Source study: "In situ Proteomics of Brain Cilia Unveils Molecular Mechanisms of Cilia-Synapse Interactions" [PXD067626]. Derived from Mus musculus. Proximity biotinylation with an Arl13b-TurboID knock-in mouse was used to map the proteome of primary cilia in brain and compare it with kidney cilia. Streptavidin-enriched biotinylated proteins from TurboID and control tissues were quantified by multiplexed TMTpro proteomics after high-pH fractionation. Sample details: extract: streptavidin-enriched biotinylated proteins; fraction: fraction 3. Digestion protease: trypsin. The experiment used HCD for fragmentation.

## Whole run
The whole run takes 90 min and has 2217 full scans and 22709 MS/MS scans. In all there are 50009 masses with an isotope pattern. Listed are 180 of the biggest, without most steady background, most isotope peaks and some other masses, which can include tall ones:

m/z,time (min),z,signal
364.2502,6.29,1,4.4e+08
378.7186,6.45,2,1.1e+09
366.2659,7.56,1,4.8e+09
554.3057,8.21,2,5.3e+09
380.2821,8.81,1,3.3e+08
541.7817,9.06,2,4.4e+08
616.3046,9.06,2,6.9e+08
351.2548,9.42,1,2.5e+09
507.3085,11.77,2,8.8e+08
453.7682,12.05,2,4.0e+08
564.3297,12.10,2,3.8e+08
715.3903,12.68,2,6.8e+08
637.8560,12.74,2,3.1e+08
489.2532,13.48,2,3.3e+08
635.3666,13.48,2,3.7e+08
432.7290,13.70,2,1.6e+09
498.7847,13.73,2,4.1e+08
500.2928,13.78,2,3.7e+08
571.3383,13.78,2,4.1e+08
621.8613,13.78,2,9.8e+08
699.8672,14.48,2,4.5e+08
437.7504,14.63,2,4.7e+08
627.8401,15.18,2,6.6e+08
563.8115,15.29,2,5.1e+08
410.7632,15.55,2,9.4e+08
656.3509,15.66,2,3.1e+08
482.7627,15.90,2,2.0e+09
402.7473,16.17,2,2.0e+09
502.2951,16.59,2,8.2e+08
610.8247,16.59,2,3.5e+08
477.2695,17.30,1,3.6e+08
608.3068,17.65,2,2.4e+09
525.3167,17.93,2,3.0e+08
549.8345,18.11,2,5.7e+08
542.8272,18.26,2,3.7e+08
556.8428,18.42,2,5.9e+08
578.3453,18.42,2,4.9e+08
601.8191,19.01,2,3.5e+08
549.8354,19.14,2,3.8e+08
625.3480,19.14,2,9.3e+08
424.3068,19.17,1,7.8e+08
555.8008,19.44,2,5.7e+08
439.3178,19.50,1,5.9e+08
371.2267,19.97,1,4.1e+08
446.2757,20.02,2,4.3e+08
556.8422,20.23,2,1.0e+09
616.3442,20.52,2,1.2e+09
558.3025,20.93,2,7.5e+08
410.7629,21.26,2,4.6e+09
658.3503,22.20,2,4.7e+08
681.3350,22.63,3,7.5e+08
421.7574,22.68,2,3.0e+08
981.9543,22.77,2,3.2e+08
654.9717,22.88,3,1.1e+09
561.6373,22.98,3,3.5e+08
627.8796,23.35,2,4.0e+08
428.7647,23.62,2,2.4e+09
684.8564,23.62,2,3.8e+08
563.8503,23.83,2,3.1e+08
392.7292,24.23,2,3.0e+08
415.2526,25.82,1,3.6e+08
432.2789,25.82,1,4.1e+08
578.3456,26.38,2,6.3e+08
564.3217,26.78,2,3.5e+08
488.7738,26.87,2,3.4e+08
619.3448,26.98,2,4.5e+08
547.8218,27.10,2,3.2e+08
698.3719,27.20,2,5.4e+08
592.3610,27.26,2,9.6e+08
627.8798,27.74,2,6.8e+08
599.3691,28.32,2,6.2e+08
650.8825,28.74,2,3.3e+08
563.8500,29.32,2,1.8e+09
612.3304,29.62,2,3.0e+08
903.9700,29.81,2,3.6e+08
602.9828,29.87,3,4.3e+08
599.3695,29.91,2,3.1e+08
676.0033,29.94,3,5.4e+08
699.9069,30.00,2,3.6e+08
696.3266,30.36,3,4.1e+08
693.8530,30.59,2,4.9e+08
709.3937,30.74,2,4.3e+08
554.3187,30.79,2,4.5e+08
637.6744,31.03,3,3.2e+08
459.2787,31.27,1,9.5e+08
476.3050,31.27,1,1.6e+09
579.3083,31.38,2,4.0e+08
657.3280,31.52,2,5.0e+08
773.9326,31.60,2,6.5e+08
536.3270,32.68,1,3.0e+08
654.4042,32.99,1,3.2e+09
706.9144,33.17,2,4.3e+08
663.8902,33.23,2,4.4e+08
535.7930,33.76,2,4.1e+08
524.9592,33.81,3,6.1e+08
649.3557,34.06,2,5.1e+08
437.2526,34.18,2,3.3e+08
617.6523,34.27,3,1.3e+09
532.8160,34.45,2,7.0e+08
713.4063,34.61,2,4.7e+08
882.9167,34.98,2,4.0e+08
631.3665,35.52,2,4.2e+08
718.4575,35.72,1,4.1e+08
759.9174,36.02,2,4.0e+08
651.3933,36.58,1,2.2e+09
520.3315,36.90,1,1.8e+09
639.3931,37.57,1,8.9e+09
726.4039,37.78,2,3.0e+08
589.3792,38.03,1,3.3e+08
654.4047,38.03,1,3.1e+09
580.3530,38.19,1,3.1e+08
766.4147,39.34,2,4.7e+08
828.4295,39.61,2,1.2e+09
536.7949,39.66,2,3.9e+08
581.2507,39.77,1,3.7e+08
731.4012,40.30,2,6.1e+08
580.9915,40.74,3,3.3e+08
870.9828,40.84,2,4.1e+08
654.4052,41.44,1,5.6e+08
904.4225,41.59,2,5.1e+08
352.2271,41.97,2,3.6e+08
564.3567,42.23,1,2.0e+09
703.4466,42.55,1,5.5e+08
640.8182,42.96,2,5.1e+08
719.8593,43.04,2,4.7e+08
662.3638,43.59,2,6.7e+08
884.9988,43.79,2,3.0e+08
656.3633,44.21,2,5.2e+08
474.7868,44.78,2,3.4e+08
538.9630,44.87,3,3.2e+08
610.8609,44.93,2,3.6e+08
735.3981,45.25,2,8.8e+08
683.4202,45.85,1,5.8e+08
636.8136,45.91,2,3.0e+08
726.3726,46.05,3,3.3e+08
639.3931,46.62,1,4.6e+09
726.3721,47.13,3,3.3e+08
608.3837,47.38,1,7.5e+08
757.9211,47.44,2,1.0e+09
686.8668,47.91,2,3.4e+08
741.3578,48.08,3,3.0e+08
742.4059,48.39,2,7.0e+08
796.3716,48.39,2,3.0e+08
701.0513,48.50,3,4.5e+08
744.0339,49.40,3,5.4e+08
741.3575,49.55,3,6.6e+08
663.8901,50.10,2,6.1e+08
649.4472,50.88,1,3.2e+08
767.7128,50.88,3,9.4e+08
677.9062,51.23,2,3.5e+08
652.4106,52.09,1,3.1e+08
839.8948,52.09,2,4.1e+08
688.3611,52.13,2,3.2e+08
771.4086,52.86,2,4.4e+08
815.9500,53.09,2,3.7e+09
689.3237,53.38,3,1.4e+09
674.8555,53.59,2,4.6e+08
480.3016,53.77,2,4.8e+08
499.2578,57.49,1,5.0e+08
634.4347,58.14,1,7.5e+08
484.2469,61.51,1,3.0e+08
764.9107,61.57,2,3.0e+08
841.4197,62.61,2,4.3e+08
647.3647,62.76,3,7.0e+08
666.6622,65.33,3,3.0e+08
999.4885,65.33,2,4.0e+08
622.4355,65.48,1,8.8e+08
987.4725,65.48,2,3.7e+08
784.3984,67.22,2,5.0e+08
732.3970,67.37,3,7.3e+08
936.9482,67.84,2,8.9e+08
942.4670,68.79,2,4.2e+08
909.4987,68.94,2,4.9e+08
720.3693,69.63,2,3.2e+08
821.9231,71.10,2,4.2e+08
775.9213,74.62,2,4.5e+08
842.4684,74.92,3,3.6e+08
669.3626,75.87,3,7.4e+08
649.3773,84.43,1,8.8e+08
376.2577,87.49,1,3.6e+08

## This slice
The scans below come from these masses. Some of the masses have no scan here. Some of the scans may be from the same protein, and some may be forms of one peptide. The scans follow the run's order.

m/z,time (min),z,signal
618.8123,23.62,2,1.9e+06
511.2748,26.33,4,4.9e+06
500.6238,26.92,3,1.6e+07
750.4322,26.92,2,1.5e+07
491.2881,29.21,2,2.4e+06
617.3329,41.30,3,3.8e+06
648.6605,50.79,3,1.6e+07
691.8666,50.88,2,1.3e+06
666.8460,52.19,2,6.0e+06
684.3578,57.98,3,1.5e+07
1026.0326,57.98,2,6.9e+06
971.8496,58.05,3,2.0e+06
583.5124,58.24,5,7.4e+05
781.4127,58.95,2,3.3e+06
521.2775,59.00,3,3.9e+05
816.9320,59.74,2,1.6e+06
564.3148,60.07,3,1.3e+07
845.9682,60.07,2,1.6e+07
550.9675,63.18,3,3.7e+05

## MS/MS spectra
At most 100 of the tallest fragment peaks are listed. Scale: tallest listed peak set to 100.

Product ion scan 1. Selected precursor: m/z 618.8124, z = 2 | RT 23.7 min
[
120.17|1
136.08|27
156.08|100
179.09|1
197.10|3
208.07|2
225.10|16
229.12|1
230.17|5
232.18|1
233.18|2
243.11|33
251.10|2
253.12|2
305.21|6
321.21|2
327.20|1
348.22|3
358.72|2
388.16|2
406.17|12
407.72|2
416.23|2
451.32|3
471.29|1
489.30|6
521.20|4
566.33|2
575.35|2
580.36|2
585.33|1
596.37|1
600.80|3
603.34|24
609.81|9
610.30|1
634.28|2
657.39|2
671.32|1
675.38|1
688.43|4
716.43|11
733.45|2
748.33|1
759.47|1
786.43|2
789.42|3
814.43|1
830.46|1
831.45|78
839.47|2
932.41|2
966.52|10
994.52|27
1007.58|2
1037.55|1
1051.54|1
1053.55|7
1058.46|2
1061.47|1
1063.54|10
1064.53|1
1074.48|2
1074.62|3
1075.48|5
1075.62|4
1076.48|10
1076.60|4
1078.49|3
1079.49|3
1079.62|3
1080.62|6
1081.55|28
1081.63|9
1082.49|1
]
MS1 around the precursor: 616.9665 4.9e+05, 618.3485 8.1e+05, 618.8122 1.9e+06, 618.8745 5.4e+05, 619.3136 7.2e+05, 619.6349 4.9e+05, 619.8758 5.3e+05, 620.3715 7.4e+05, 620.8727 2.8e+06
Fragment assignments: 156.08 [y1+ +H] | 243.11 [y2+ +S] | 406.17 [y3+ +Y] | 521.20 [y4+ +D] | 634.28 [y5+ +L] | 748.33 [y6+ +N] | 489.30 [b2+ +[TMTpro]-PS] | 603.34 [b3+ +N] | 716.43 [b4+ +L] | 831.45 [b5+ +D] | 994.52 [b6+ +Y] | 1081.55 [b7+ +S] | 225.10 [y2-H2O+] | 388.16 [y3-H2O+] | 471.29 [b2-H2O+] | 585.33 [b3-H2O+] | 814.43 [b5-NH3+] | 1063.54 [b7-H2O+] | 1064.53 [b7-NH3+] | 575.35 [a3+] | 688.43 [a4+] | 966.52 [a6+] | 1053.55 [a7+] | 609.81 [p-H2O++] | 610.30 [p-NH3++] | 229.12 [LD internal] | 251.10 [YS internal] | 136.08 [imm. Y] | 305.21 [cleaved tag]
Best match: [TMTpro]-PSNLDYSH
Match confidence: 99%
From: Choline O-acetyltransferase (Chat, Q8BQV2)

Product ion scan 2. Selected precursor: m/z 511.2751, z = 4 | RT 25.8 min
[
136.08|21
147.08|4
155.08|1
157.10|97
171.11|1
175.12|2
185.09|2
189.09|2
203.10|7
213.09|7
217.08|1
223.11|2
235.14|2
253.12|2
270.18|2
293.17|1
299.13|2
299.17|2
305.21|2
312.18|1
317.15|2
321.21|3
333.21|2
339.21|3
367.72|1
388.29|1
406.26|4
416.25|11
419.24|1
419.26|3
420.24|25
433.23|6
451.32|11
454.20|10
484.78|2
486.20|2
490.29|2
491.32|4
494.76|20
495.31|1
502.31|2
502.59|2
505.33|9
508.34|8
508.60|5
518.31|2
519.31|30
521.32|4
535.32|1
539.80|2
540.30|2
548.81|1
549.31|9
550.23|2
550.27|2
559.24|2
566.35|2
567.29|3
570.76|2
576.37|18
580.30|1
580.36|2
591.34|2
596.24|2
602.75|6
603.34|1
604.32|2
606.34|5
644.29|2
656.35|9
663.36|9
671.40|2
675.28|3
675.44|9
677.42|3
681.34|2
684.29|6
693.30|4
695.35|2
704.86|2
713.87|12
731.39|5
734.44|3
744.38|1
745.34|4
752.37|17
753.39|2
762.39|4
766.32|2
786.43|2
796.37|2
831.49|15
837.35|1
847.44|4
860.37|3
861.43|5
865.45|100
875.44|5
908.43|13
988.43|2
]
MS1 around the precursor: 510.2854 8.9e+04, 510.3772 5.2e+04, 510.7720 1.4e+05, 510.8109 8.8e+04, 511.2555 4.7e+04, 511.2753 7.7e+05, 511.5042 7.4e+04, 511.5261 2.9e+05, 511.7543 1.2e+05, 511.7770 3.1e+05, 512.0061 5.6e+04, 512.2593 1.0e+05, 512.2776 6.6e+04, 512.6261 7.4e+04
Fragment assignments: 451.32 [y1+ +K[TMTpro]] | 580.36 [y2+ +E] | 677.42 [y3+ +P] | 339.21 [y3++] | 734.44 [y4+ +G] | 367.72 [y4++] | 831.49 [y5+ +P] | 416.25 [y5++] | 484.78 [y6++ +H] | 548.81 [y7++ +Q] | 656.35 [y9++ +SQ] | 713.87 [y10++ +D] | 762.39 [y11++ +P] | 508.60 [y11+++] | 420.24 [b1+ +[TMTpro]-D] | 519.31 [b2+ +V] | 731.39 [b4+ +PD] | 539.80 [y7-H2O++] | 540.30 [y7-NH3++] | 604.32 [y8-NH3++] | 704.86 [y10-H2O++] | 753.39 [y11-H2O++] | 491.32 [a2+] | 693.30 [PDSQQH internal] | 305.21 [cleaved tag]
Best match: [TMTpro]-DVPDSQQHPGPEK[TMTpro]
Match confidence: 99%
From: Bromodomain-containing protein 4 (Brd4, Q9ESU6)

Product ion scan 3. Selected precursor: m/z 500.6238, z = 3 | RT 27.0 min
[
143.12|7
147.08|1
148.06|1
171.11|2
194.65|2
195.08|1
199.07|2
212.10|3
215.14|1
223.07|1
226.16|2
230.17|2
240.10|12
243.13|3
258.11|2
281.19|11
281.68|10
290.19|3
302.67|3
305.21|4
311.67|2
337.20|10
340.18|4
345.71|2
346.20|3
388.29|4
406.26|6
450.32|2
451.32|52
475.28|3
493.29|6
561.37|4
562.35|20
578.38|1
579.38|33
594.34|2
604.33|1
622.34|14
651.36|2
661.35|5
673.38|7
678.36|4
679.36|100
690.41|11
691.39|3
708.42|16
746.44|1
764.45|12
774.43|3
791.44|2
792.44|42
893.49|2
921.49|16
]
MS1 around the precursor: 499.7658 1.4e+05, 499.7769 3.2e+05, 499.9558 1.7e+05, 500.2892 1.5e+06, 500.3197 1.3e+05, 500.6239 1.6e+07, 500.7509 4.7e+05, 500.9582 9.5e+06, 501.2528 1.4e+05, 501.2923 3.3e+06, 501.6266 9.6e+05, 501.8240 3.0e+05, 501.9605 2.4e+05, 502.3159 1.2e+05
Fragment assignments: 451.32 [y1+ +K[TMTpro]] | 226.16 [y1++] | 579.38 [y2+ +Q] | 290.19 [y2++] | 708.42 [y3+ +E] | 406.26 [b1+ +[TMTpro]-T] | 493.29 [b2+ +S] | 622.34 [b3+ +E] | 679.36 [b4+ +G] | 792.44 [b5+ +L] | 921.49 [b6+ +E] | 561.37 [y2-H2O+] | 562.35 [y2-NH3+] | 281.68 [y2-NH3++] | 690.41 [y3-H2O+] | 691.39 [y3-NH3+] | 345.71 [y3-H2O++] | 346.20 [y3-NH3++] | 475.28 [b2-H2O+] | 604.33 [b3-H2O+] | 661.35 [b4-H2O+] | 774.43 [b5-H2O+] | 594.34 [a3+] | 651.36 [a4+] | 764.45 [a5+] | 893.49 [a6+] | 143.12 [GL-CO internal] | 171.11 [GL internal] | 215.14 [LE-CO internal] | 240.10 [EQ-H2O internal] | 243.13 [LE internal] | 258.11 [EQ internal] | 305.21 [cleaved tag]
Best match: [TMTpro]-TSEGLEQK[TMTpro]
Match confidence: 99%
From: Band 4.1-like protein 3 (Epb41l3, Q9WV92)

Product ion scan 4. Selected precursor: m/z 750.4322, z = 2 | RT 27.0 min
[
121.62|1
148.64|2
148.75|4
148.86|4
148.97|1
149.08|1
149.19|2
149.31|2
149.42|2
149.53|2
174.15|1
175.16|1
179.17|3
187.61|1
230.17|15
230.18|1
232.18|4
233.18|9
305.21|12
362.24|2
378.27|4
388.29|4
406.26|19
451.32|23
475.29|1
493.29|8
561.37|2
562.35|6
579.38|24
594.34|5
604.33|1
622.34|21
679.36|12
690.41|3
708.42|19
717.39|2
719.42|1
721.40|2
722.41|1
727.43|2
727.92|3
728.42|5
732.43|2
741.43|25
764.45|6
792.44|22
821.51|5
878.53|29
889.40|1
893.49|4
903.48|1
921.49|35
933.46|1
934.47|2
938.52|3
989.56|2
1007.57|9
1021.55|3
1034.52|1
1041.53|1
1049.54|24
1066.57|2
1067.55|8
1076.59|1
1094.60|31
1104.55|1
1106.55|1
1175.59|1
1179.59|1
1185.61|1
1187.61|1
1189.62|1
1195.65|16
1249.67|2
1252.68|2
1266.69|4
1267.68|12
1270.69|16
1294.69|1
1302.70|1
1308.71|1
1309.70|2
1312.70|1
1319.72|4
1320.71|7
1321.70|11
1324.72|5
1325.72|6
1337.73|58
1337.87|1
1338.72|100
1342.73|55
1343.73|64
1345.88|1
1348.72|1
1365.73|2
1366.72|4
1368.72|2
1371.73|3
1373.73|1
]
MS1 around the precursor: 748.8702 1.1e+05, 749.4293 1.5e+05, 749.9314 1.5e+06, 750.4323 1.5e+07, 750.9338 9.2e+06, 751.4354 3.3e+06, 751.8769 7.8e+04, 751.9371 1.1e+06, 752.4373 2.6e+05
The same neutral mass as scan 3, at another charge and at about the same time. Shared peaks include scan 3's b2+, b3+, b4+, b5+, b6+, y1+, y2+ and y3+.
Fragment assignments: 451.32 [y1+ +K[TMTpro]] | 579.38 [y2+ +Q] | 708.42 [y3+ +E] | 821.51 [y4+ +L] | 878.53 [y5+ +G] | 1007.57 [y6+ +E] | 1094.60 [y7+ +S] | 406.26 [b1+ +[TMTpro]-T] | 493.29 [b2+ +S] | 622.34 [b3+ +E] | 679.36 [b4+ +G] | 792.44 [b5+ +L] | 921.49 [b6+ +E] | 1049.54 [b7+ +Q] | 561.37 [y2-H2O+] | 562.35 [y2-NH3+] | 690.41 [y3-H2O+] | 989.56 [y6-H2O+] | 1076.59 [y7-H2O+] | 475.29 [b2-H2O+] | 604.33 [b3-H2O+] | 903.48 [b6-H2O+] | 378.27 [a1+] | 594.34 [a3+] | 764.45 [a5+] | 893.49 [a6+] | 1021.55 [a7+] | 741.43 [p-H2O++] | 305.21 [cleaved tag]
Best match: [TMTpro]-TSEGLEQK[TMTpro]
Match confidence: 99%
From: Band 4.1-like protein 3 (Epb41l3, Q9WV92)

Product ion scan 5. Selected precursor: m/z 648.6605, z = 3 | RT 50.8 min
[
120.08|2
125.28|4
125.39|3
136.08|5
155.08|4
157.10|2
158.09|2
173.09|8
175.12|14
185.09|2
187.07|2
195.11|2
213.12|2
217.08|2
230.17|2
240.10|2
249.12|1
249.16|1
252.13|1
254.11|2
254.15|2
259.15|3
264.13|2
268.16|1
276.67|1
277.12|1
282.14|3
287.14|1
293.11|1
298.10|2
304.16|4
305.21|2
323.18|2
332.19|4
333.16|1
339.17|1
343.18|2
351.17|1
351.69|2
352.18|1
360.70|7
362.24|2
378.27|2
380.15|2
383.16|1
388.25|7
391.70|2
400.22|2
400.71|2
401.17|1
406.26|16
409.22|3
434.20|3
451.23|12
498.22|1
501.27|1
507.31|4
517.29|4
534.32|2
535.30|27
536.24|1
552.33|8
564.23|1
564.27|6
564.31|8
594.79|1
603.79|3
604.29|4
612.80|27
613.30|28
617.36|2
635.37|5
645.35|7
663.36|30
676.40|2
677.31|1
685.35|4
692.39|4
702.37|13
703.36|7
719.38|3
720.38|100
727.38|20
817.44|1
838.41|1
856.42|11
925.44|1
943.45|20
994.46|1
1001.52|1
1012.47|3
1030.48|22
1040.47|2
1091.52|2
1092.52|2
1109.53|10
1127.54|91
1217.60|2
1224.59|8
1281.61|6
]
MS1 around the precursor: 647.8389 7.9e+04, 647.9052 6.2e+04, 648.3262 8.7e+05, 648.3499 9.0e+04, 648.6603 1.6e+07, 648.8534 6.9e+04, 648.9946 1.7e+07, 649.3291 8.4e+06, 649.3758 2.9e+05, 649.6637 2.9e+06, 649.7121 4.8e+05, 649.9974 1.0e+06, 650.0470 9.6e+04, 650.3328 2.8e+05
Fragment assignments: 175.12 [y1+ +R] | 304.16 [y2+ +E] | 451.23 [y3+ +F] | 564.31 [y4+ +I] | 727.38 [y5+ +Y] | 856.42 [y6+ +E] | 943.45 [y7+ +S] | 1030.48 [y8+ +S] | 1127.54 [y9+ +P] | 564.27 [y9++] | 1224.59 [y10+ +P] | 612.80 [y10++] | 1281.61 [y11+ +G] | 406.26 [b1+ +[TMTpro]-T] | 535.30 [b2+ +E] | 663.36 [b3+ +Q] | 720.38 [b4+ +G] | 817.44 [b5+ +P] | 1001.52 [b7+ +PS] | 1217.60 [b9+ +SE] | 158.09 [y1-NH3+] | 287.14 [y2-NH3+] | 434.20 [y3-NH3+] | 838.41 [y6-H2O+] | 925.44 [y7-H2O+] | 1012.47 [y8-H2O+] | 1109.53 [y9-H2O+] | 603.79 [y10-H2O++] | 517.29 [b2-H2O+] | 645.35 [b3-H2O+] | 702.37 [b4-H2O+] | 703.36 [b4-NH3+] | 378.27 [a1+] | 507.31 [a2+] | 635.37 [a3+] | 692.39 [a4+] | 155.08 [GP internal] | 157.10 [PS-CO internal] | 185.09 [PS internal] | 195.11 [PP internal] | 217.08 [SE internal] | 249.12 [FE-CO internal] | 252.13 [GPP internal] | 264.13 [PPS-H2O internal] | 277.12 [FE internal] | 282.14 [PPS internal] | 293.11 [EY internal] | 339.17 [GPPS internal] | 380.15 [SEY internal] | 401.17 [PSSE internal] | 498.22 [PPSSE internal] | 564.23 [PSSEY internal] | 677.31 [PSSEYI internal] | 120.08 [imm. F] | 136.08 [imm. Y] | 305.21 [cleaved tag] | 604.29 [y10-H2O++ M+1] | 613.30 [y10++ M+1]
Best match: [TMTpro]-TEQGPPSSEYIFER
Match confidence: 99%
From: Ornithine aminotransferase, mitochondrial (Oat, P29758)

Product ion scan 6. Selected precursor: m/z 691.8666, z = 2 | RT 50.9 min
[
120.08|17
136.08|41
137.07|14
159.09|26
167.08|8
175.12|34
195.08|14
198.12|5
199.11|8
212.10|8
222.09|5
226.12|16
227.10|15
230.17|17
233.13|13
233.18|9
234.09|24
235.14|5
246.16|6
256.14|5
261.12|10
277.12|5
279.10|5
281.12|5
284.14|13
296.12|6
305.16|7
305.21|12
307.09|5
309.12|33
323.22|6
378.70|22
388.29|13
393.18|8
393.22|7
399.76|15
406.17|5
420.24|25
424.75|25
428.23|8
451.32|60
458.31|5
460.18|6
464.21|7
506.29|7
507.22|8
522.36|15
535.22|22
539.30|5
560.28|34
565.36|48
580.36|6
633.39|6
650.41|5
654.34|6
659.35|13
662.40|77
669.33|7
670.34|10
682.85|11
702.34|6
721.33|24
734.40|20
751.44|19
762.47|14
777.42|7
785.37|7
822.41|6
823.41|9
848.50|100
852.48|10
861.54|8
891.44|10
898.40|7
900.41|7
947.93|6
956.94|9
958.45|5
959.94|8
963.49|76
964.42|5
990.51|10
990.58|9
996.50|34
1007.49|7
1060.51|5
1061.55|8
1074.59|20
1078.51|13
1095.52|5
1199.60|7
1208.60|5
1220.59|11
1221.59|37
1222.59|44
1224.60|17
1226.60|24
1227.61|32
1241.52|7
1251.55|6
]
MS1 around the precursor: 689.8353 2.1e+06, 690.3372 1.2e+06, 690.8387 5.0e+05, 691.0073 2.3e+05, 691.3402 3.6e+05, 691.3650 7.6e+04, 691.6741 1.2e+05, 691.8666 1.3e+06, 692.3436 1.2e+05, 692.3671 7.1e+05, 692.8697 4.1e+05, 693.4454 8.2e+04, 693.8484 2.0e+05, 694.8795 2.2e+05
Fragment assignments: 175.12 [y1+ +R] | 393.22 [y3+ +AF] | 662.40 [y6+ +LGV] | 777.42 [y7+ +D] | 963.49 [y9+ +GE] | 420.24 [b1+ +[TMTpro]-N[Deamidated]] | 721.33 [b4+ +GED] | 891.44 [b6+ +LG] | 990.51 [b7+ +V] | 1061.55 [b8+ +A] | 1208.60 [b9+ +F] | 305.16 [y2-NH3+] | 682.85 [p-H2O++] | 120.08 [imm. F] | 305.21 [cleaved tag]
Best match: [TMTpro]-N[Deamidated]GEDLGVAFR
Match confidence: 99%
From: Heterogeneous nuclear ribonucleoprotein U-like protein 2 (Hnrnpul2, Q00PI9)

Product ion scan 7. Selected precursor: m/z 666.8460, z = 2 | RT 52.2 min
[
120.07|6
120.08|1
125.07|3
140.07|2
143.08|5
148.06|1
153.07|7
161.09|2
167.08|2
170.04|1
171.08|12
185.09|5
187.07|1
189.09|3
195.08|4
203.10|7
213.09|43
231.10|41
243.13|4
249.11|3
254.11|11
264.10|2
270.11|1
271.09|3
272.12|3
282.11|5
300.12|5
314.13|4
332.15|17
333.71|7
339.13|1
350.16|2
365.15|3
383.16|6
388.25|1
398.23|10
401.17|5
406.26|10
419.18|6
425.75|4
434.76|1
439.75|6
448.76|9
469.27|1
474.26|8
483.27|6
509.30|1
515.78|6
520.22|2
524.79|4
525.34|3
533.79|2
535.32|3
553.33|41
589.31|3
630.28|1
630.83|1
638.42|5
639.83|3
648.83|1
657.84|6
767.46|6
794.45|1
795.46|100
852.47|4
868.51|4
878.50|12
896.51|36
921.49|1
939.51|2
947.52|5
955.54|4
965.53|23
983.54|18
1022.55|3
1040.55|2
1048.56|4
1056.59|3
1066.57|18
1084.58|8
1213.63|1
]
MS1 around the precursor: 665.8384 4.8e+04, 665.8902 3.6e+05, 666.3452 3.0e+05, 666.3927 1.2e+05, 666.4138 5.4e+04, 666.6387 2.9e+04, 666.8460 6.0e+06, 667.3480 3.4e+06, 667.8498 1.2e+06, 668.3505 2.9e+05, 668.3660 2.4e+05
Fragment assignments: 120.07 [y1+ +T] | 249.11 [y2+ +E] | 350.16 [y3+ +T] | 406.26 [b1+ +[TMTpro]-T] | 553.33 [b2+ +F] | 795.46 [b4+ +LE] | 896.51 [b5+ +T] | 983.54 [b6+ +S] | 1084.58 [b7+ +T] | 1213.63 [b8+ +E] | 231.10 [y2-H2O+] | 332.15 [y3-H2O+] | 419.18 [y4-H2O+] | 520.22 [y5-H2O+] | 535.32 [b2-H2O+] | 878.50 [b5-H2O+] | 965.53 [b6-H2O+] | 1066.57 [b7-H2O+] | 525.34 [a2+] | 638.42 [a3+] | 767.46 [a4+] | 868.51 [a5+] | 955.54 [a6+] | 1056.59 [a7+] | 657.84 [p-H2O++] | 161.09 [TS-CO internal] | 171.08 [TS-H2O internal] | 189.09 [TS internal] | 243.13 [LE internal] | 120.08 [imm. F]
Best match: [TMTpro]-TFLETSTET
Match confidence: 99%
From: Band 4.1-like protein 3 (Epb41l3, Q9WV92)

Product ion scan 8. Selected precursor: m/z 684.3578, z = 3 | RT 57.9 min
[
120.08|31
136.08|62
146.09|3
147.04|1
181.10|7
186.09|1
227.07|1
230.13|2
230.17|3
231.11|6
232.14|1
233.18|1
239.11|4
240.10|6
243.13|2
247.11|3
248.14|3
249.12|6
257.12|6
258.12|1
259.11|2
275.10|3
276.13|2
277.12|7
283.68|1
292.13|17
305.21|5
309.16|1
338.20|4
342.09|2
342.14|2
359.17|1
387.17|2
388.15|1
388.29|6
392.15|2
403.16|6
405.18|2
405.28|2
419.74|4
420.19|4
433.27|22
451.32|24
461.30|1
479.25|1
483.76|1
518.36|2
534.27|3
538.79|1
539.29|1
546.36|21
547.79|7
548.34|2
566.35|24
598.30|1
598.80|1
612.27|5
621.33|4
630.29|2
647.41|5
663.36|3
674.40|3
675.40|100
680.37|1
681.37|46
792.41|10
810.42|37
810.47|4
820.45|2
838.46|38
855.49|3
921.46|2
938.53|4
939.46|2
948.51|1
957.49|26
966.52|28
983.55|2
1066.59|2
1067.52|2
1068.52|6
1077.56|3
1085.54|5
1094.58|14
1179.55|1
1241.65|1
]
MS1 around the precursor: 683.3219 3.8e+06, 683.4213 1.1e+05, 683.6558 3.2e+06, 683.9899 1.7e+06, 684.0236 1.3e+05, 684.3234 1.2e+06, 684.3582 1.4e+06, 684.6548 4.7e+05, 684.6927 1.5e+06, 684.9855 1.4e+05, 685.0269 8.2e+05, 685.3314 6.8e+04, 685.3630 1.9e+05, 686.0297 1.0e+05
Fragment assignments: 451.32 [y1+ +K[TMTpro]] | 566.35 [y2+ +D] | 283.68 [y2++] | 681.37 [y3+ +D] | 810.42 [y4+ +E] | 957.49 [y5+ +F] | 479.25 [y5++] | 1085.54 [y6+ +Q] | 433.27 [b1+ +[TMTpro]-Q] | 546.36 [b2+ +L] | 675.40 [b3+ +E] | 838.46 [b4+ +Y] | 966.52 [b5+ +Q] | 1094.58 [b6+ +Q] | 1241.65 [b7+ +F] | 548.34 [y2-H2O+] | 663.36 [y3-H2O+] | 792.41 [y4-H2O+] | 1068.52 [y6-NH3+] | 534.27 [y6-H2O++] | 598.30 [y7-H2O++] | 820.45 [b4-H2O+] | 948.51 [b5-H2O+] | 1077.56 [b6-NH3+] | 405.28 [a1+] | 518.36 [a2+] | 647.41 [a3+] | 810.47 [a4+] | 938.53 [a5+] | 1066.59 [a6+] | 243.13 [LE internal] | 248.14 [QF-CO internal] | 249.12 [FE-CO internal] | 257.12 [QQ internal] | 259.11 [FE-H2O internal] | 276.13 [QF internal] | 277.12 [FE internal] | 292.13 [YQ internal] | 387.17 [QFE-H2O internal] | 392.15 [FED internal] | 405.18 [QFE internal] | 420.19 [YQQ internal] | 120.08 [imm. F] | 136.08 [imm. Y] | 305.21 [cleaved tag] | 598.80 [y7-H2O++ M+1]
Best match: [TMTpro]-QLEYQQFEDDK[TMTpro]
Match confidence: 99%
From: Band 4.1-like protein 3 (Epb41l3, Q9WV92)

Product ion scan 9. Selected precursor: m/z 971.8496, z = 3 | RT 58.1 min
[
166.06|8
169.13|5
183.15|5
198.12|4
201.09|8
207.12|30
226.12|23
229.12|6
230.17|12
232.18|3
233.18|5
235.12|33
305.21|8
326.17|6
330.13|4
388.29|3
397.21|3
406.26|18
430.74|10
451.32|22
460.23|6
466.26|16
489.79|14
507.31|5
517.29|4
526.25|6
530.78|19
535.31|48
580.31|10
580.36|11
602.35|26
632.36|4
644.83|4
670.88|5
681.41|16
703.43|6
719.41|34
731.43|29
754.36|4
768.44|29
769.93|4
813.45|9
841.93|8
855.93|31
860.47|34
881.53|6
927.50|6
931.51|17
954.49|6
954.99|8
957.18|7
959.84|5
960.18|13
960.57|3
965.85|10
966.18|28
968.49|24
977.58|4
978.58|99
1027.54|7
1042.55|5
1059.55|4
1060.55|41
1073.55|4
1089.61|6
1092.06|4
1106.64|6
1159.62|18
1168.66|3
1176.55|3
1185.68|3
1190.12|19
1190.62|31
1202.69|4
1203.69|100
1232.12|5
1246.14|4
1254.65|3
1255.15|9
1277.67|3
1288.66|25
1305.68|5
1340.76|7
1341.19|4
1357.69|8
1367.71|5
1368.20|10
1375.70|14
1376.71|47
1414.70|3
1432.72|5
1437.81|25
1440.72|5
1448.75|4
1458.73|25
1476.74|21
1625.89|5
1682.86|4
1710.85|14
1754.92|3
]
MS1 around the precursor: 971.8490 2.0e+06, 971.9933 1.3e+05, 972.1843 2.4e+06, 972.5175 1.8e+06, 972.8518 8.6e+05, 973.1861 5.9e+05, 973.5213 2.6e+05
Fragment assignments: 451.32 [y1+ +K[TMTpro]] | 580.36 [y2+ +E] | 681.41 [y3+ +T] | 768.44 [y4+ +S] | 881.53 [y5+ +L] | 978.58 [y6+ +P] | 489.79 [y6++] | 1106.64 [y7+ +Q] | 1203.69 [y8+ +P] | 602.35 [y8++] | 1340.76 [y9+ +H] | 670.88 [y9++] | 1437.81 [y10+ +P] | 719.41 [y10++] | 769.93 [y11++ +T] | 1625.89 [y12+ +S] | 813.45 [y12++] | 1754.92 [y13+ +E] | 927.50 [y14++ +V] | 1027.54 [y16++ +AE] | 1092.06 [y17++ +E] | 1190.12 [y19++ +PV] | 1254.65 [y20++ +E] | 406.26 [b1+ +[TMTpro]-T] | 535.31 [b2+ +E] | 632.36 [b3+ +P] | 731.43 [b4+ +V] | 860.47 [b5+ +E] | 931.51 [b6+ +A] | 1060.55 [b7+ +E] | 1159.62 [b8+ +V] | 1288.66 [b9+ +E] | 1375.70 [b10+ +S] | 1476.74 [b11+ +T] | 1710.85 [b13+ +PH] | 855.93 [b13++] | 968.49 [b15++ +PQ] | 1073.55 [b17++ +PL] | 1232.12 [b20++ +STE] | 960.57 [y6-H2O+] | 1089.61 [y7-NH3+] | 1185.68 [y8-H2O+] | 517.29 [b2-H2O+] | 1357.69 [b10-H2O+] | 1458.73 [b11-H2O+] | 507.31 [a2+] | 703.43 [a4+] | 1448.75 [a11+] | 1682.86 [a13+] | 965.85 [p-H2O+++] | 966.18 [p-NH3+++] | 198.12 [PQ-CO internal] | 201.09 [EA internal] | 207.12 [PH-CO internal] | 226.12 [PQ internal] | 229.12 [VE internal] | 235.12 [PH internal] | 326.17 [EPV internal] | 330.13 [EAE internal] | 397.21 [PVEA internal] | 460.23 [PHPQ internal] | 526.25 [PVEAE internal] | 305.21 [cleaved tag] | 1190.62 [y19++ M+1] | 1255.15 [y20++ M+1]
Best match: [TMTpro]-TEPVEAEVESTPHPQPLSTEK[TMTpro]
Match confidence: 99%
From: Band 4.1-like protein 3 (Epb41l3, Q9WV92)

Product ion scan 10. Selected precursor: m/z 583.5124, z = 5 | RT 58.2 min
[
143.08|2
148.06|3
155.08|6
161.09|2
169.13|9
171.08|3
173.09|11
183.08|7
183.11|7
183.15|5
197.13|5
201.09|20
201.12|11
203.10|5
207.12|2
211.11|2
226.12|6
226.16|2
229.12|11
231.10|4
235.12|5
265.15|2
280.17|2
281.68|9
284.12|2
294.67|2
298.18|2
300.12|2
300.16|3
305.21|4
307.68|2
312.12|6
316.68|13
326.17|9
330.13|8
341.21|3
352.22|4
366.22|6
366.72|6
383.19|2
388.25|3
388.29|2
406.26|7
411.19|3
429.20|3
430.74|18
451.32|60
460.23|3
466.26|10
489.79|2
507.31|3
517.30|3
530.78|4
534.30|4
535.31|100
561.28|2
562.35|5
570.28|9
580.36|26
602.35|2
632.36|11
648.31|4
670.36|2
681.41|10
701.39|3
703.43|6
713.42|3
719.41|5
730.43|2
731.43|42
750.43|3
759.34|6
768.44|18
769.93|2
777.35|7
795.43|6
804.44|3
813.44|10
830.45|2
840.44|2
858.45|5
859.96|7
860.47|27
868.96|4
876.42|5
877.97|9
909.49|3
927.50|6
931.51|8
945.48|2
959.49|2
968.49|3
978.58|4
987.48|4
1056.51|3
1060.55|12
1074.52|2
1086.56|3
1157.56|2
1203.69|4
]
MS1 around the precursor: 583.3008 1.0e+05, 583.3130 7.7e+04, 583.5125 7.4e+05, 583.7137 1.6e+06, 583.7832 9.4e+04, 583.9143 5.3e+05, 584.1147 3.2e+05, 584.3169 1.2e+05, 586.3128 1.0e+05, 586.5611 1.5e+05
Same neutral mass as scan 9, at another charge and at about the same time. The peaks in common include that scan's y6+, y6++, y8+, y8++, y10++, y11++, y12++ and y14++.
Fragment assignments: 451.32 [y1+ +K[TMTpro]] | 226.16 [y1++] | 580.36 [y2+ +E] | 681.41 [y3+ +T] | 341.21 [y3++] | 768.44 [y4+ +S] | 978.58 [y6+ +PL] | 489.79 [y6++] | 1203.69 [y8+ +PQ] | 602.35 [y8++] | 719.41 [y10++ +PH] | 769.93 [y11++ +T] | 813.44 [y12++ +S] | 877.97 [y13++ +E] | 927.50 [y14++ +V] | 406.26 [b1+ +[TMTpro]-T] | 535.31 [b2+ +E] | 632.36 [b3+ +P] | 731.43 [b4+ +V] | 860.47 [b5+ +E] | 931.51 [b6+ +A] | 1060.55 [b7+ +E] | 968.49 [b15++] | 562.35 [y2-H2O+] | 281.68 [y2-H2O++] | 750.43 [y4-H2O+] | 804.44 [y12-H2O++] | 868.96 [y13-H2O++] | 517.30 [b2-H2O+] | 713.42 [b4-H2O+] | 507.31 [a2+] | 703.43 [a4+] | 169.13 [PV-CO internal] | 173.09 [EA-CO internal] | 183.08 [EA-H2O internal] | 183.11 [LS-H2O internal] | 197.13 [PV internal] | 201.09 [EA internal] | 201.12 [LS internal] | 203.10 [TE-CO internal] | 207.12 [PH-CO internal] | 211.11 [VE-H2O internal] | 226.12 [PQ internal] | 229.12 [VE internal] | 231.10 [TE internal] | 235.12 [PH internal] | 280.17 [PLS-H2O internal] | 298.18 [PLS internal] | 300.16 [VEA internal] | 312.12 [EAE-H2O internal] | 326.17 [EPV internal] | 330.13 [EAE internal] | 429.20 [VEAE internal] | 460.23 [PHPQ internal] | 670.36 [PHPQPL internal] | 305.21 [cleaved tag]
Best match: [TMTpro]-TEPVEAEVESTPHPQPLSTEK[TMTpro]
Match confidence: 99%
From: Band 4.1-like protein 3 (Epb41l3, Q9WV92)

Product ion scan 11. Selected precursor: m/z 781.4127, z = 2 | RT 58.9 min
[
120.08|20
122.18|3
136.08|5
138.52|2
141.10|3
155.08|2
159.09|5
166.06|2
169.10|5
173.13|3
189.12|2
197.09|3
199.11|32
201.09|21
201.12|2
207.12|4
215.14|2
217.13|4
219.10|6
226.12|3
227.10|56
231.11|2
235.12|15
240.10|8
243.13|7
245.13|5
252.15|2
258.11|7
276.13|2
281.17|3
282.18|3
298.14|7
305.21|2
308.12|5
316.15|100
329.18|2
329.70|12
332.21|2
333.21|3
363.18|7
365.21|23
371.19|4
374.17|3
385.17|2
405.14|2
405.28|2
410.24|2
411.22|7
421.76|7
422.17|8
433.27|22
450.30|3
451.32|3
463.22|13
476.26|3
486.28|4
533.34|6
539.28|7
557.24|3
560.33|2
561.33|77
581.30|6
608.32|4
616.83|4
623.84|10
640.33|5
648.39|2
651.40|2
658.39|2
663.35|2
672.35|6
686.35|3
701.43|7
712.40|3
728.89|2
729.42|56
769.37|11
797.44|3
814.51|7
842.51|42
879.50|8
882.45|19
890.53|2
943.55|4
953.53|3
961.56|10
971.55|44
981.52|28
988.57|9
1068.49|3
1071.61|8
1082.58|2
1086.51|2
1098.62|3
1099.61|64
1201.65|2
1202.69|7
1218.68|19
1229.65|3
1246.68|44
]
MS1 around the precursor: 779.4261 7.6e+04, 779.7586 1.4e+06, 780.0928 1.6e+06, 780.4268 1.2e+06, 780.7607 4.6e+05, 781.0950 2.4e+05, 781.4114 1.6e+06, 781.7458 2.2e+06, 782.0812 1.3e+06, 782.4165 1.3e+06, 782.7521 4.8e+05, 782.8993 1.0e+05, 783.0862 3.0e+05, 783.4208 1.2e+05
Fragment assignments: 219.10 [y2+ +EA] | 316.15 [y3+ +P] | 463.22 [y4+ +F] | 433.27 [b1+ +[TMTpro]-Q] | 561.33 [b2+ +Q] | 658.39 [b3+ +P] | 729.42 [b4+ +A] | 842.51 [b5+ +L] | 971.55 [b6+ +E] | 1099.61 [b7+ +Q] | 1246.68 [b8+ +F] | 201.09 [y2-H2O+] | 298.14 [y3-H2O+] | 712.40 [b4-NH3+] | 1082.58 [b7-NH3+] | 1229.65 [b8-NH3+] | 405.28 [a1+] | 533.34 [a2+] | 701.43 [a4+] | 814.51 [a5+] | 943.55 [a6+] | 1071.61 [a7+] | 1218.68 [a8+] | 141.10 [PA-CO internal] | 169.10 [PA internal] | 199.11 [PE-CO internal] | 215.14 [LE-CO internal] | 217.13 [FP-CO internal] | 226.12 [QP internal] | 227.10 [PE internal] | 240.10 [EQ-H2O internal] | 243.13 [LE internal] | 245.13 [FP internal] | 258.11 [EQ internal] | 276.13 [QF internal] | 282.18 [PAL internal] | 371.19 [LEQ internal] | 374.17 [FPE internal] | 410.24 [QPAL internal] | 411.22 [PALE internal] | 539.28 [PALEQ internal] | 686.35 [PALEQF internal] | 120.08 [imm. F] | 305.21 [cleaved tag]
Best match: [TMTpro]-QQPALEQFPEA
Match confidence: 99%
From: Band 4.1-like protein 3 (Epb41l3, Q9WV92)

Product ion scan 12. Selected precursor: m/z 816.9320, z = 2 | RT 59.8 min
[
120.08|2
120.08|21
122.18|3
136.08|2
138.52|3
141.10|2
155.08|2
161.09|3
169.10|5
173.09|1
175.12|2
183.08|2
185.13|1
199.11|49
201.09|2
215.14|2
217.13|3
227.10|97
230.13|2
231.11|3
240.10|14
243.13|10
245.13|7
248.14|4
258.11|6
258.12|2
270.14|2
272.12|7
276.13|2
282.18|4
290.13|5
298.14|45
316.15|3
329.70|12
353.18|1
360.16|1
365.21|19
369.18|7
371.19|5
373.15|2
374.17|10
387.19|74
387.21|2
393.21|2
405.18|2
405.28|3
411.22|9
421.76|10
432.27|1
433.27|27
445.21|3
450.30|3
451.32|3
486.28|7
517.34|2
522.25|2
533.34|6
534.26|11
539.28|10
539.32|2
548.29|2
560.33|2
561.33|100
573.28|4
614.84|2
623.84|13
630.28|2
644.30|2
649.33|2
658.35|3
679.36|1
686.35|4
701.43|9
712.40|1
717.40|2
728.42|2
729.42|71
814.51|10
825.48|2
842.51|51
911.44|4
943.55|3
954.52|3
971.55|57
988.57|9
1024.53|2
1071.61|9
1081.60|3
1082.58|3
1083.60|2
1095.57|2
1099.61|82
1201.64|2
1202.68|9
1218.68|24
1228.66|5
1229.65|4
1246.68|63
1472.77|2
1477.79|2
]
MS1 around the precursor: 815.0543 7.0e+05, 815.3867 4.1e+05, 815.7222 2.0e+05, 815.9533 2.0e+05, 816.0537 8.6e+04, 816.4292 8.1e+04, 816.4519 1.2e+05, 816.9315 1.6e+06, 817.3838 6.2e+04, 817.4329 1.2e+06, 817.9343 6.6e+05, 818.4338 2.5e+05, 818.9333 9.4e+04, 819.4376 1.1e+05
Against scan 11, the neutral mass is about 71.04 Da heavier. The peaks in common include scan 11's b1+, b2+, b4+, b5+, b6+, b7+ and b8+. Shifted by that mass: scan 11's y2+ to 290.13 (y3+ here), y3+ to 387.19 (y4+ here), y4+ to 534.26 (y5+ here).
Fragment assignments: 161.09 [y2+ +AA] | 290.13 [y3+ +E] | 387.19 [y4+ +P] | 534.26 [y5+ +F] | 433.27 [b1+ +[TMTpro]-Q] | 561.33 [b2+ +Q] | 729.42 [b4+ +PA] | 842.51 [b5+ +L] | 971.55 [b6+ +E] | 1099.61 [b7+ +Q] | 1246.68 [b8+ +F] | 1472.77 [b10+ +PE] | 272.12 [y3-H2O+] | 369.18 [y4-H2O+] | 644.30 [y6-H2O+] | 712.40 [b4-NH3+] | 825.48 [b5-NH3+] | 954.52 [b6-NH3+] | 1081.60 [b7-H2O+] | 1082.58 [b7-NH3+] | 1228.66 [b8-H2O+] | 1229.65 [b8-NH3+] | 405.28 [a1+] | 533.34 [a2+] | 701.43 [a4+] | 814.51 [a5+] | 943.55 [a6+] | 1071.61 [a7+] | 1218.68 [a8+] | 141.10 [PA-CO internal] | 169.10 [PA internal] | 173.09 [EA-CO internal] | 183.08 [EA-H2O internal] | 185.13 [AL internal] | 199.11 [PE-CO internal] | 201.09 [EA internal] | 215.14 [LE-CO internal] | 217.13 [FP-CO internal] | 227.10 [PE internal] | 240.10 [EQ-H2O internal] | 243.13 [LE internal] | 245.13 [FP internal] | 248.14 [QF-CO internal] | 258.11 [EQ internal] | 276.13 [QF internal] | 282.18 [PAL internal] | 298.14 [PEA internal] | 353.18 [LEQ-H2O internal] | 371.19 [LEQ internal] | 374.17 [FPE internal] | 405.18 [EQF internal] | 411.22 [PALE internal] | 445.21 [FPEA internal] | 539.28 [PALEQ internal] | 686.35 [PALEQF internal] | 120.08 [imm. F]
Best match: [TMTpro]-QQPALEQFPEAA
Match confidence: 99%
From: Band 4.1-like protein 3 (Epb41l3, Q9WV92)

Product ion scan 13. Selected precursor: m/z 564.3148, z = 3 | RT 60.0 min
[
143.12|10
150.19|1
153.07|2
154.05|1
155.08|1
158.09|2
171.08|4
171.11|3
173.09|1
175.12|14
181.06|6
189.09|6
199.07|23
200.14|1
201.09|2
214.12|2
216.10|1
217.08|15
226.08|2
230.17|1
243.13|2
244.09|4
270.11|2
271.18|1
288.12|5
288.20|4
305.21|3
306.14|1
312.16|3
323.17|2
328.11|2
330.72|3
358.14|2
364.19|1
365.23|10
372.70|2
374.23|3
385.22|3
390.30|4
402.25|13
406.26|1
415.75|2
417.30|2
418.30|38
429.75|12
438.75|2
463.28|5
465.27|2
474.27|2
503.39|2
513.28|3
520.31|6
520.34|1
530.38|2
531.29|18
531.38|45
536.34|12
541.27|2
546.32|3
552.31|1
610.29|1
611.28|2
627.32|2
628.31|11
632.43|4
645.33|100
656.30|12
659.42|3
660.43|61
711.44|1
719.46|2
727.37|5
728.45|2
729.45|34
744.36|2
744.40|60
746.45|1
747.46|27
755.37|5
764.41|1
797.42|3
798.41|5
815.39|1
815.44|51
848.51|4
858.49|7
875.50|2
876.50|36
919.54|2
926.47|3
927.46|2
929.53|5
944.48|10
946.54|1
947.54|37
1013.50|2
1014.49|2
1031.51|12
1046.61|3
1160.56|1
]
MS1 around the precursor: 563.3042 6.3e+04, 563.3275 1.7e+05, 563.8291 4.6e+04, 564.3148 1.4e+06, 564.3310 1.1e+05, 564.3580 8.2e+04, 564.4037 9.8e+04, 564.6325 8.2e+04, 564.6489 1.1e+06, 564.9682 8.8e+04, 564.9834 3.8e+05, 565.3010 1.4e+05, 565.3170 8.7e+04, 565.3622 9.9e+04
Fragment assignments: 175.12 [y1+ +R] | 288.20 [y2+ +L] | 402.25 [y3+ +N] | 531.29 [y4+ +E] | 645.33 [y5+ +N] | 323.17 [y5++] | 744.40 [y6+ +V] | 372.70 [y6++] | 815.44 [y7+ +A] | 944.48 [y8+ +E] | 1031.51 [y9+ +S] | 1160.56 [y10+ +E] | 418.30 [b1+ +[TMTpro]-L] | 531.38 [b2+ +L] | 660.43 [b3+ +E] | 747.46 [b4+ +S] | 876.50 [b5+ +E] | 947.54 [b6+ +A] | 1046.61 [b7+ +V] | 158.09 [y1-NH3+] | 271.18 [y2-NH3+] | 385.22 [y3-NH3+] | 513.28 [y4-H2O+] | 627.32 [y5-H2O+] | 628.31 [y5-NH3+] | 727.37 [y6-NH3+] | 364.19 [y6-NH3++] | 798.41 [y7-NH3+] | 926.47 [y8-H2O+] | 927.46 [y8-NH3+] | 1013.50 [y9-H2O+] | 1014.49 [y9-NH3+] | 729.45 [b4-H2O+] | 858.49 [b5-H2O+] | 929.53 [b6-H2O+] | 390.30 [a1+] | 503.39 [a2+] | 632.43 [a3+] | 719.46 [a4+] | 848.51 [a5+] | 919.54 [a6+] | 143.12 [AV-CO internal] | 171.11 [AV internal] | 173.09 [EA-CO internal] | 189.09 [ES-CO internal] | 199.07 [ES-H2O internal] | 201.09 [EA internal] | 214.12 [VN internal] | 216.10 [NE-CO internal] | 217.08 [ES internal] | 226.08 [NE-H2O internal] | 243.13 [LE internal] | 244.09 [NE internal] | 270.11 [SEA-H2O internal] | 288.12 [SEA internal] | 358.14 [NEN internal] | 305.21 [cleaved tag]
Best match: [TMTpro]-LLESEAVNENLR
Match confidence: 99%
From: Kinesin-like protein KIF21A (Kif21a, Q9QXL2)

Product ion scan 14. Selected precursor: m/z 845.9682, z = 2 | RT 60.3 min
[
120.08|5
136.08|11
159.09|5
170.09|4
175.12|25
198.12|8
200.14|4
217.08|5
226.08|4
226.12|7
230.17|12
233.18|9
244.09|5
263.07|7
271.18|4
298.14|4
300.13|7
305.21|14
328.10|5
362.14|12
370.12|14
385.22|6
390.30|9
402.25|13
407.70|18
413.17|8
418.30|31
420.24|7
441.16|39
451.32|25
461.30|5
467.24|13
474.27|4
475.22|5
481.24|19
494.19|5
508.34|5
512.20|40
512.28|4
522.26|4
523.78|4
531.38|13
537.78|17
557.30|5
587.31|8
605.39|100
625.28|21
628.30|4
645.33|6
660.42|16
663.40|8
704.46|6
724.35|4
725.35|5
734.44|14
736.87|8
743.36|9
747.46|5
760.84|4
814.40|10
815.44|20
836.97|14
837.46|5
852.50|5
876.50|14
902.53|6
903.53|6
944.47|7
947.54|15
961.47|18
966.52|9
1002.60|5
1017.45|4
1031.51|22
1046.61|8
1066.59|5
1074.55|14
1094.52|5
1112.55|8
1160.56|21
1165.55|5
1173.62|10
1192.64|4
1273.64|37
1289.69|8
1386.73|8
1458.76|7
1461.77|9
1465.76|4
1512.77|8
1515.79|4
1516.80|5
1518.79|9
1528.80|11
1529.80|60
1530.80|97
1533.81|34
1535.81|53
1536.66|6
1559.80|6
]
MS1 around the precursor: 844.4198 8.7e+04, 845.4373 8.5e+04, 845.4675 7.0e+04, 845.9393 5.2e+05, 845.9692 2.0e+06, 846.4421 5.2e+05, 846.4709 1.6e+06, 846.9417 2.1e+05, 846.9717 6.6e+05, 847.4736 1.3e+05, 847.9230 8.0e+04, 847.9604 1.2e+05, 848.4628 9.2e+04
Same neutral mass as scan 13, in a different charge state and at about the same time. The peaks in common include scan 13's b7+, y1+, y3+, y5+, y7+, y8+, y9+ and y10+.
Fragment assignments: 175.12 [y1+ +R] | 402.25 [y3+ +NL] | 645.33 [y5+ +NE] | 815.44 [y7+ +AV] | 944.47 [y8+ +E] | 1031.51 [y9+ +S] | 1160.56 [y10+ +E] | 1273.64 [y11+ +L] | 418.30 [b1+ +[TMTpro]-L] | 531.38 [b2+ +L] | 660.42 [b3+ +E] | 747.46 [b4+ +S] | 876.50 [b5+ +E] | 947.54 [b6+ +A] | 1046.61 [b7+ +V] | 1289.69 [b9+ +NE] | 271.18 [y2-NH3+] | 385.22 [y3-NH3+] | 628.30 [y5-NH3+] | 390.30 [a1+] | 836.97 [p-H2O++] | 837.46 [p-NH3++] | 305.21 [cleaved tag]
Best match: [TMTpro]-LLESEAVNENLR
Match confidence: 99%
From: Kinesin-like protein KIF21A (Kif21a, Q9QXL2)

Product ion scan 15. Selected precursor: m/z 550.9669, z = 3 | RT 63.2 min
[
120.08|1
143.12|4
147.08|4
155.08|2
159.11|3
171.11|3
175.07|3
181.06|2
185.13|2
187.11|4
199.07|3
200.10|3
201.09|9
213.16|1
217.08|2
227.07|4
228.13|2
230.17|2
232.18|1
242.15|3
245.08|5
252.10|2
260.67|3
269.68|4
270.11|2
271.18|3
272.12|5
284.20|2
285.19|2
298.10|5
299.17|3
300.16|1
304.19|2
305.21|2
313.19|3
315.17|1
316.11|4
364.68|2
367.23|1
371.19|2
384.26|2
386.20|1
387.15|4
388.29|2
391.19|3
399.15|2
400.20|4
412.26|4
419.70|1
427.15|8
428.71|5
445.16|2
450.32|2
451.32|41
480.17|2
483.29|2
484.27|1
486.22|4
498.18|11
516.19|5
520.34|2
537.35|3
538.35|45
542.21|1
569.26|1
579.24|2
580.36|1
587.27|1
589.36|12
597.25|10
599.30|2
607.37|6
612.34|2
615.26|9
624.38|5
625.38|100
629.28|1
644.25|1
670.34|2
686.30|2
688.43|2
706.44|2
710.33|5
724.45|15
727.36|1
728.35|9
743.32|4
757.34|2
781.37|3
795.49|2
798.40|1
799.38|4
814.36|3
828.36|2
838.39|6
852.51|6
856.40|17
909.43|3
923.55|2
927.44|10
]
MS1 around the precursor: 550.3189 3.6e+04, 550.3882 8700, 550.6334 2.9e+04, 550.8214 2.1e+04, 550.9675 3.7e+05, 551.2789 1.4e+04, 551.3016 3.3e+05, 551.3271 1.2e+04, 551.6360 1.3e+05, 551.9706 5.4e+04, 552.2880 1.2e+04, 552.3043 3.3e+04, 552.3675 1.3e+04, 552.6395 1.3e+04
Fragment assignments: 451.32 [y1+ +K[TMTpro]] | 538.35 [y2+ +S] | 269.68 [y2++] | 625.38 [y3+ +S] | 724.45 [y4+ +V] | 795.49 [y5+ +A] | 852.51 [y6+ +G] | 923.55 [y7+ +A] | 245.08 [b2+ +ED] | 316.11 [b3+ +A] | 445.16 [b4+ +E] | 516.19 [b5+ +A] | 615.26 [b6+ +V] | 728.35 [b7+ +L] | 799.38 [b8+ +A] | 856.40 [b9+ +G] | 927.44 [b10+ +A] | 520.34 [y2-H2O+] | 260.67 [y2-H2O++] | 607.37 [y3-H2O+] | 304.19 [y3-H2O++] | 706.44 [y4-H2O+] | 227.07 [b2-H2O+] | 298.10 [b3-H2O+] | 427.15 [b4-H2O+] | 498.18 [b5-H2O+] | 597.25 [b6-H2O+] | 710.33 [b7-H2O+] | 781.37 [b8-H2O+] | 838.39 [b9-H2O+] | 909.43 [b10-H2O+] | 217.08 [a2+] | 587.27 [a6+] | 143.12 [AV-CO internal] | 147.08 [SS-CO internal] | 159.11 [VS-CO internal] | 171.11 [AV internal] | 175.07 [SS internal] | 185.13 [LA internal] | 187.11 [VS internal] | 200.10 [AGA internal] | 201.09 [AE internal] | 213.16 [VL internal] | 228.13 [GAV internal] | 242.15 [LAG internal] | 272.12 [AEA internal] | 284.20 [AVL internal] | 299.17 [AGAV internal] | 300.16 [EAV internal] | 313.19 [LAGA internal] | 315.17 [GAVS internal] | 371.19 [AEAV internal] | 387.15 [DAEA internal] | 305.21 [cleaved tag]
Best match: EDAEAVLAGAVSSK[TMTpro]
Match confidence: 99%
From: Mitochondrial coenzyme A transporter SLC25A42 (Slc25a42, Q8R0Y8)

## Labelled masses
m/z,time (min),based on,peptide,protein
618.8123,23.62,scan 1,[TMTpro]-PSNLDYSH,Chat
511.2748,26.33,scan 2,[TMTpro]-DVPDSQQHPGPEK[TMTpro],Brd4
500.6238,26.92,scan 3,[TMTpro]-TSEGLEQK[TMTpro],Epb41l3
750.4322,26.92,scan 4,[TMTpro]-TSEGLEQK[TMTpro],Epb41l3
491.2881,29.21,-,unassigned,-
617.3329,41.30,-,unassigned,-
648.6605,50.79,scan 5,[TMTpro]-TEQGPPSSEYIFER,Oat
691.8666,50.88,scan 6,[TMTpro]-N[Deamidated]GEDLGVAFR,Hnrnpul2
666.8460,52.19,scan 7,[TMTpro]-TFLETSTET,Epb41l3
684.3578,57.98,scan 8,[TMTpro]-QLEYQQFEDDK[TMTpro],Epb41l3
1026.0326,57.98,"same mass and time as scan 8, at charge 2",[TMTpro]-QLEYQQFEDDK[TMTpro],Epb41l3
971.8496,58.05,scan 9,[TMTpro]-TEPVEAEVESTPHPQPLSTEK[TMTpro],Epb41l3
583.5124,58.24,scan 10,[TMTpro]-TEPVEAEVESTPHPQPLSTEK[TMTpro],Epb41l3
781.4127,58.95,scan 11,[TMTpro]-QQPALEQFPEA,Epb41l3
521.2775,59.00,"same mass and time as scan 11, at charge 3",[TMTpro]-QQPALEQFPEA,Epb41l3
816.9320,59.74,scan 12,[TMTpro]-QQPALEQFPEAA,Epb41l3
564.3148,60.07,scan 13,[TMTpro]-LLESEAVNENLR,Kif21a
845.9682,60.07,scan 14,[TMTpro]-LLESEAVNENLR,Kif21a
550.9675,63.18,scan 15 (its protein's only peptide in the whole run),EDAEAVLAGAVSSK[TMTpro],Slc25a42 (rests on one peptide)

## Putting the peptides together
- Scans 3, 4, 7, 8, 9, 10, 11 and 12: 6 peptides of Band 4.1-like protein 3 (Epb41l3, Q9WV92). These scans cover residues 49-60, 84-94, 580-588, 669-689 and 778-785 of its 929 residues.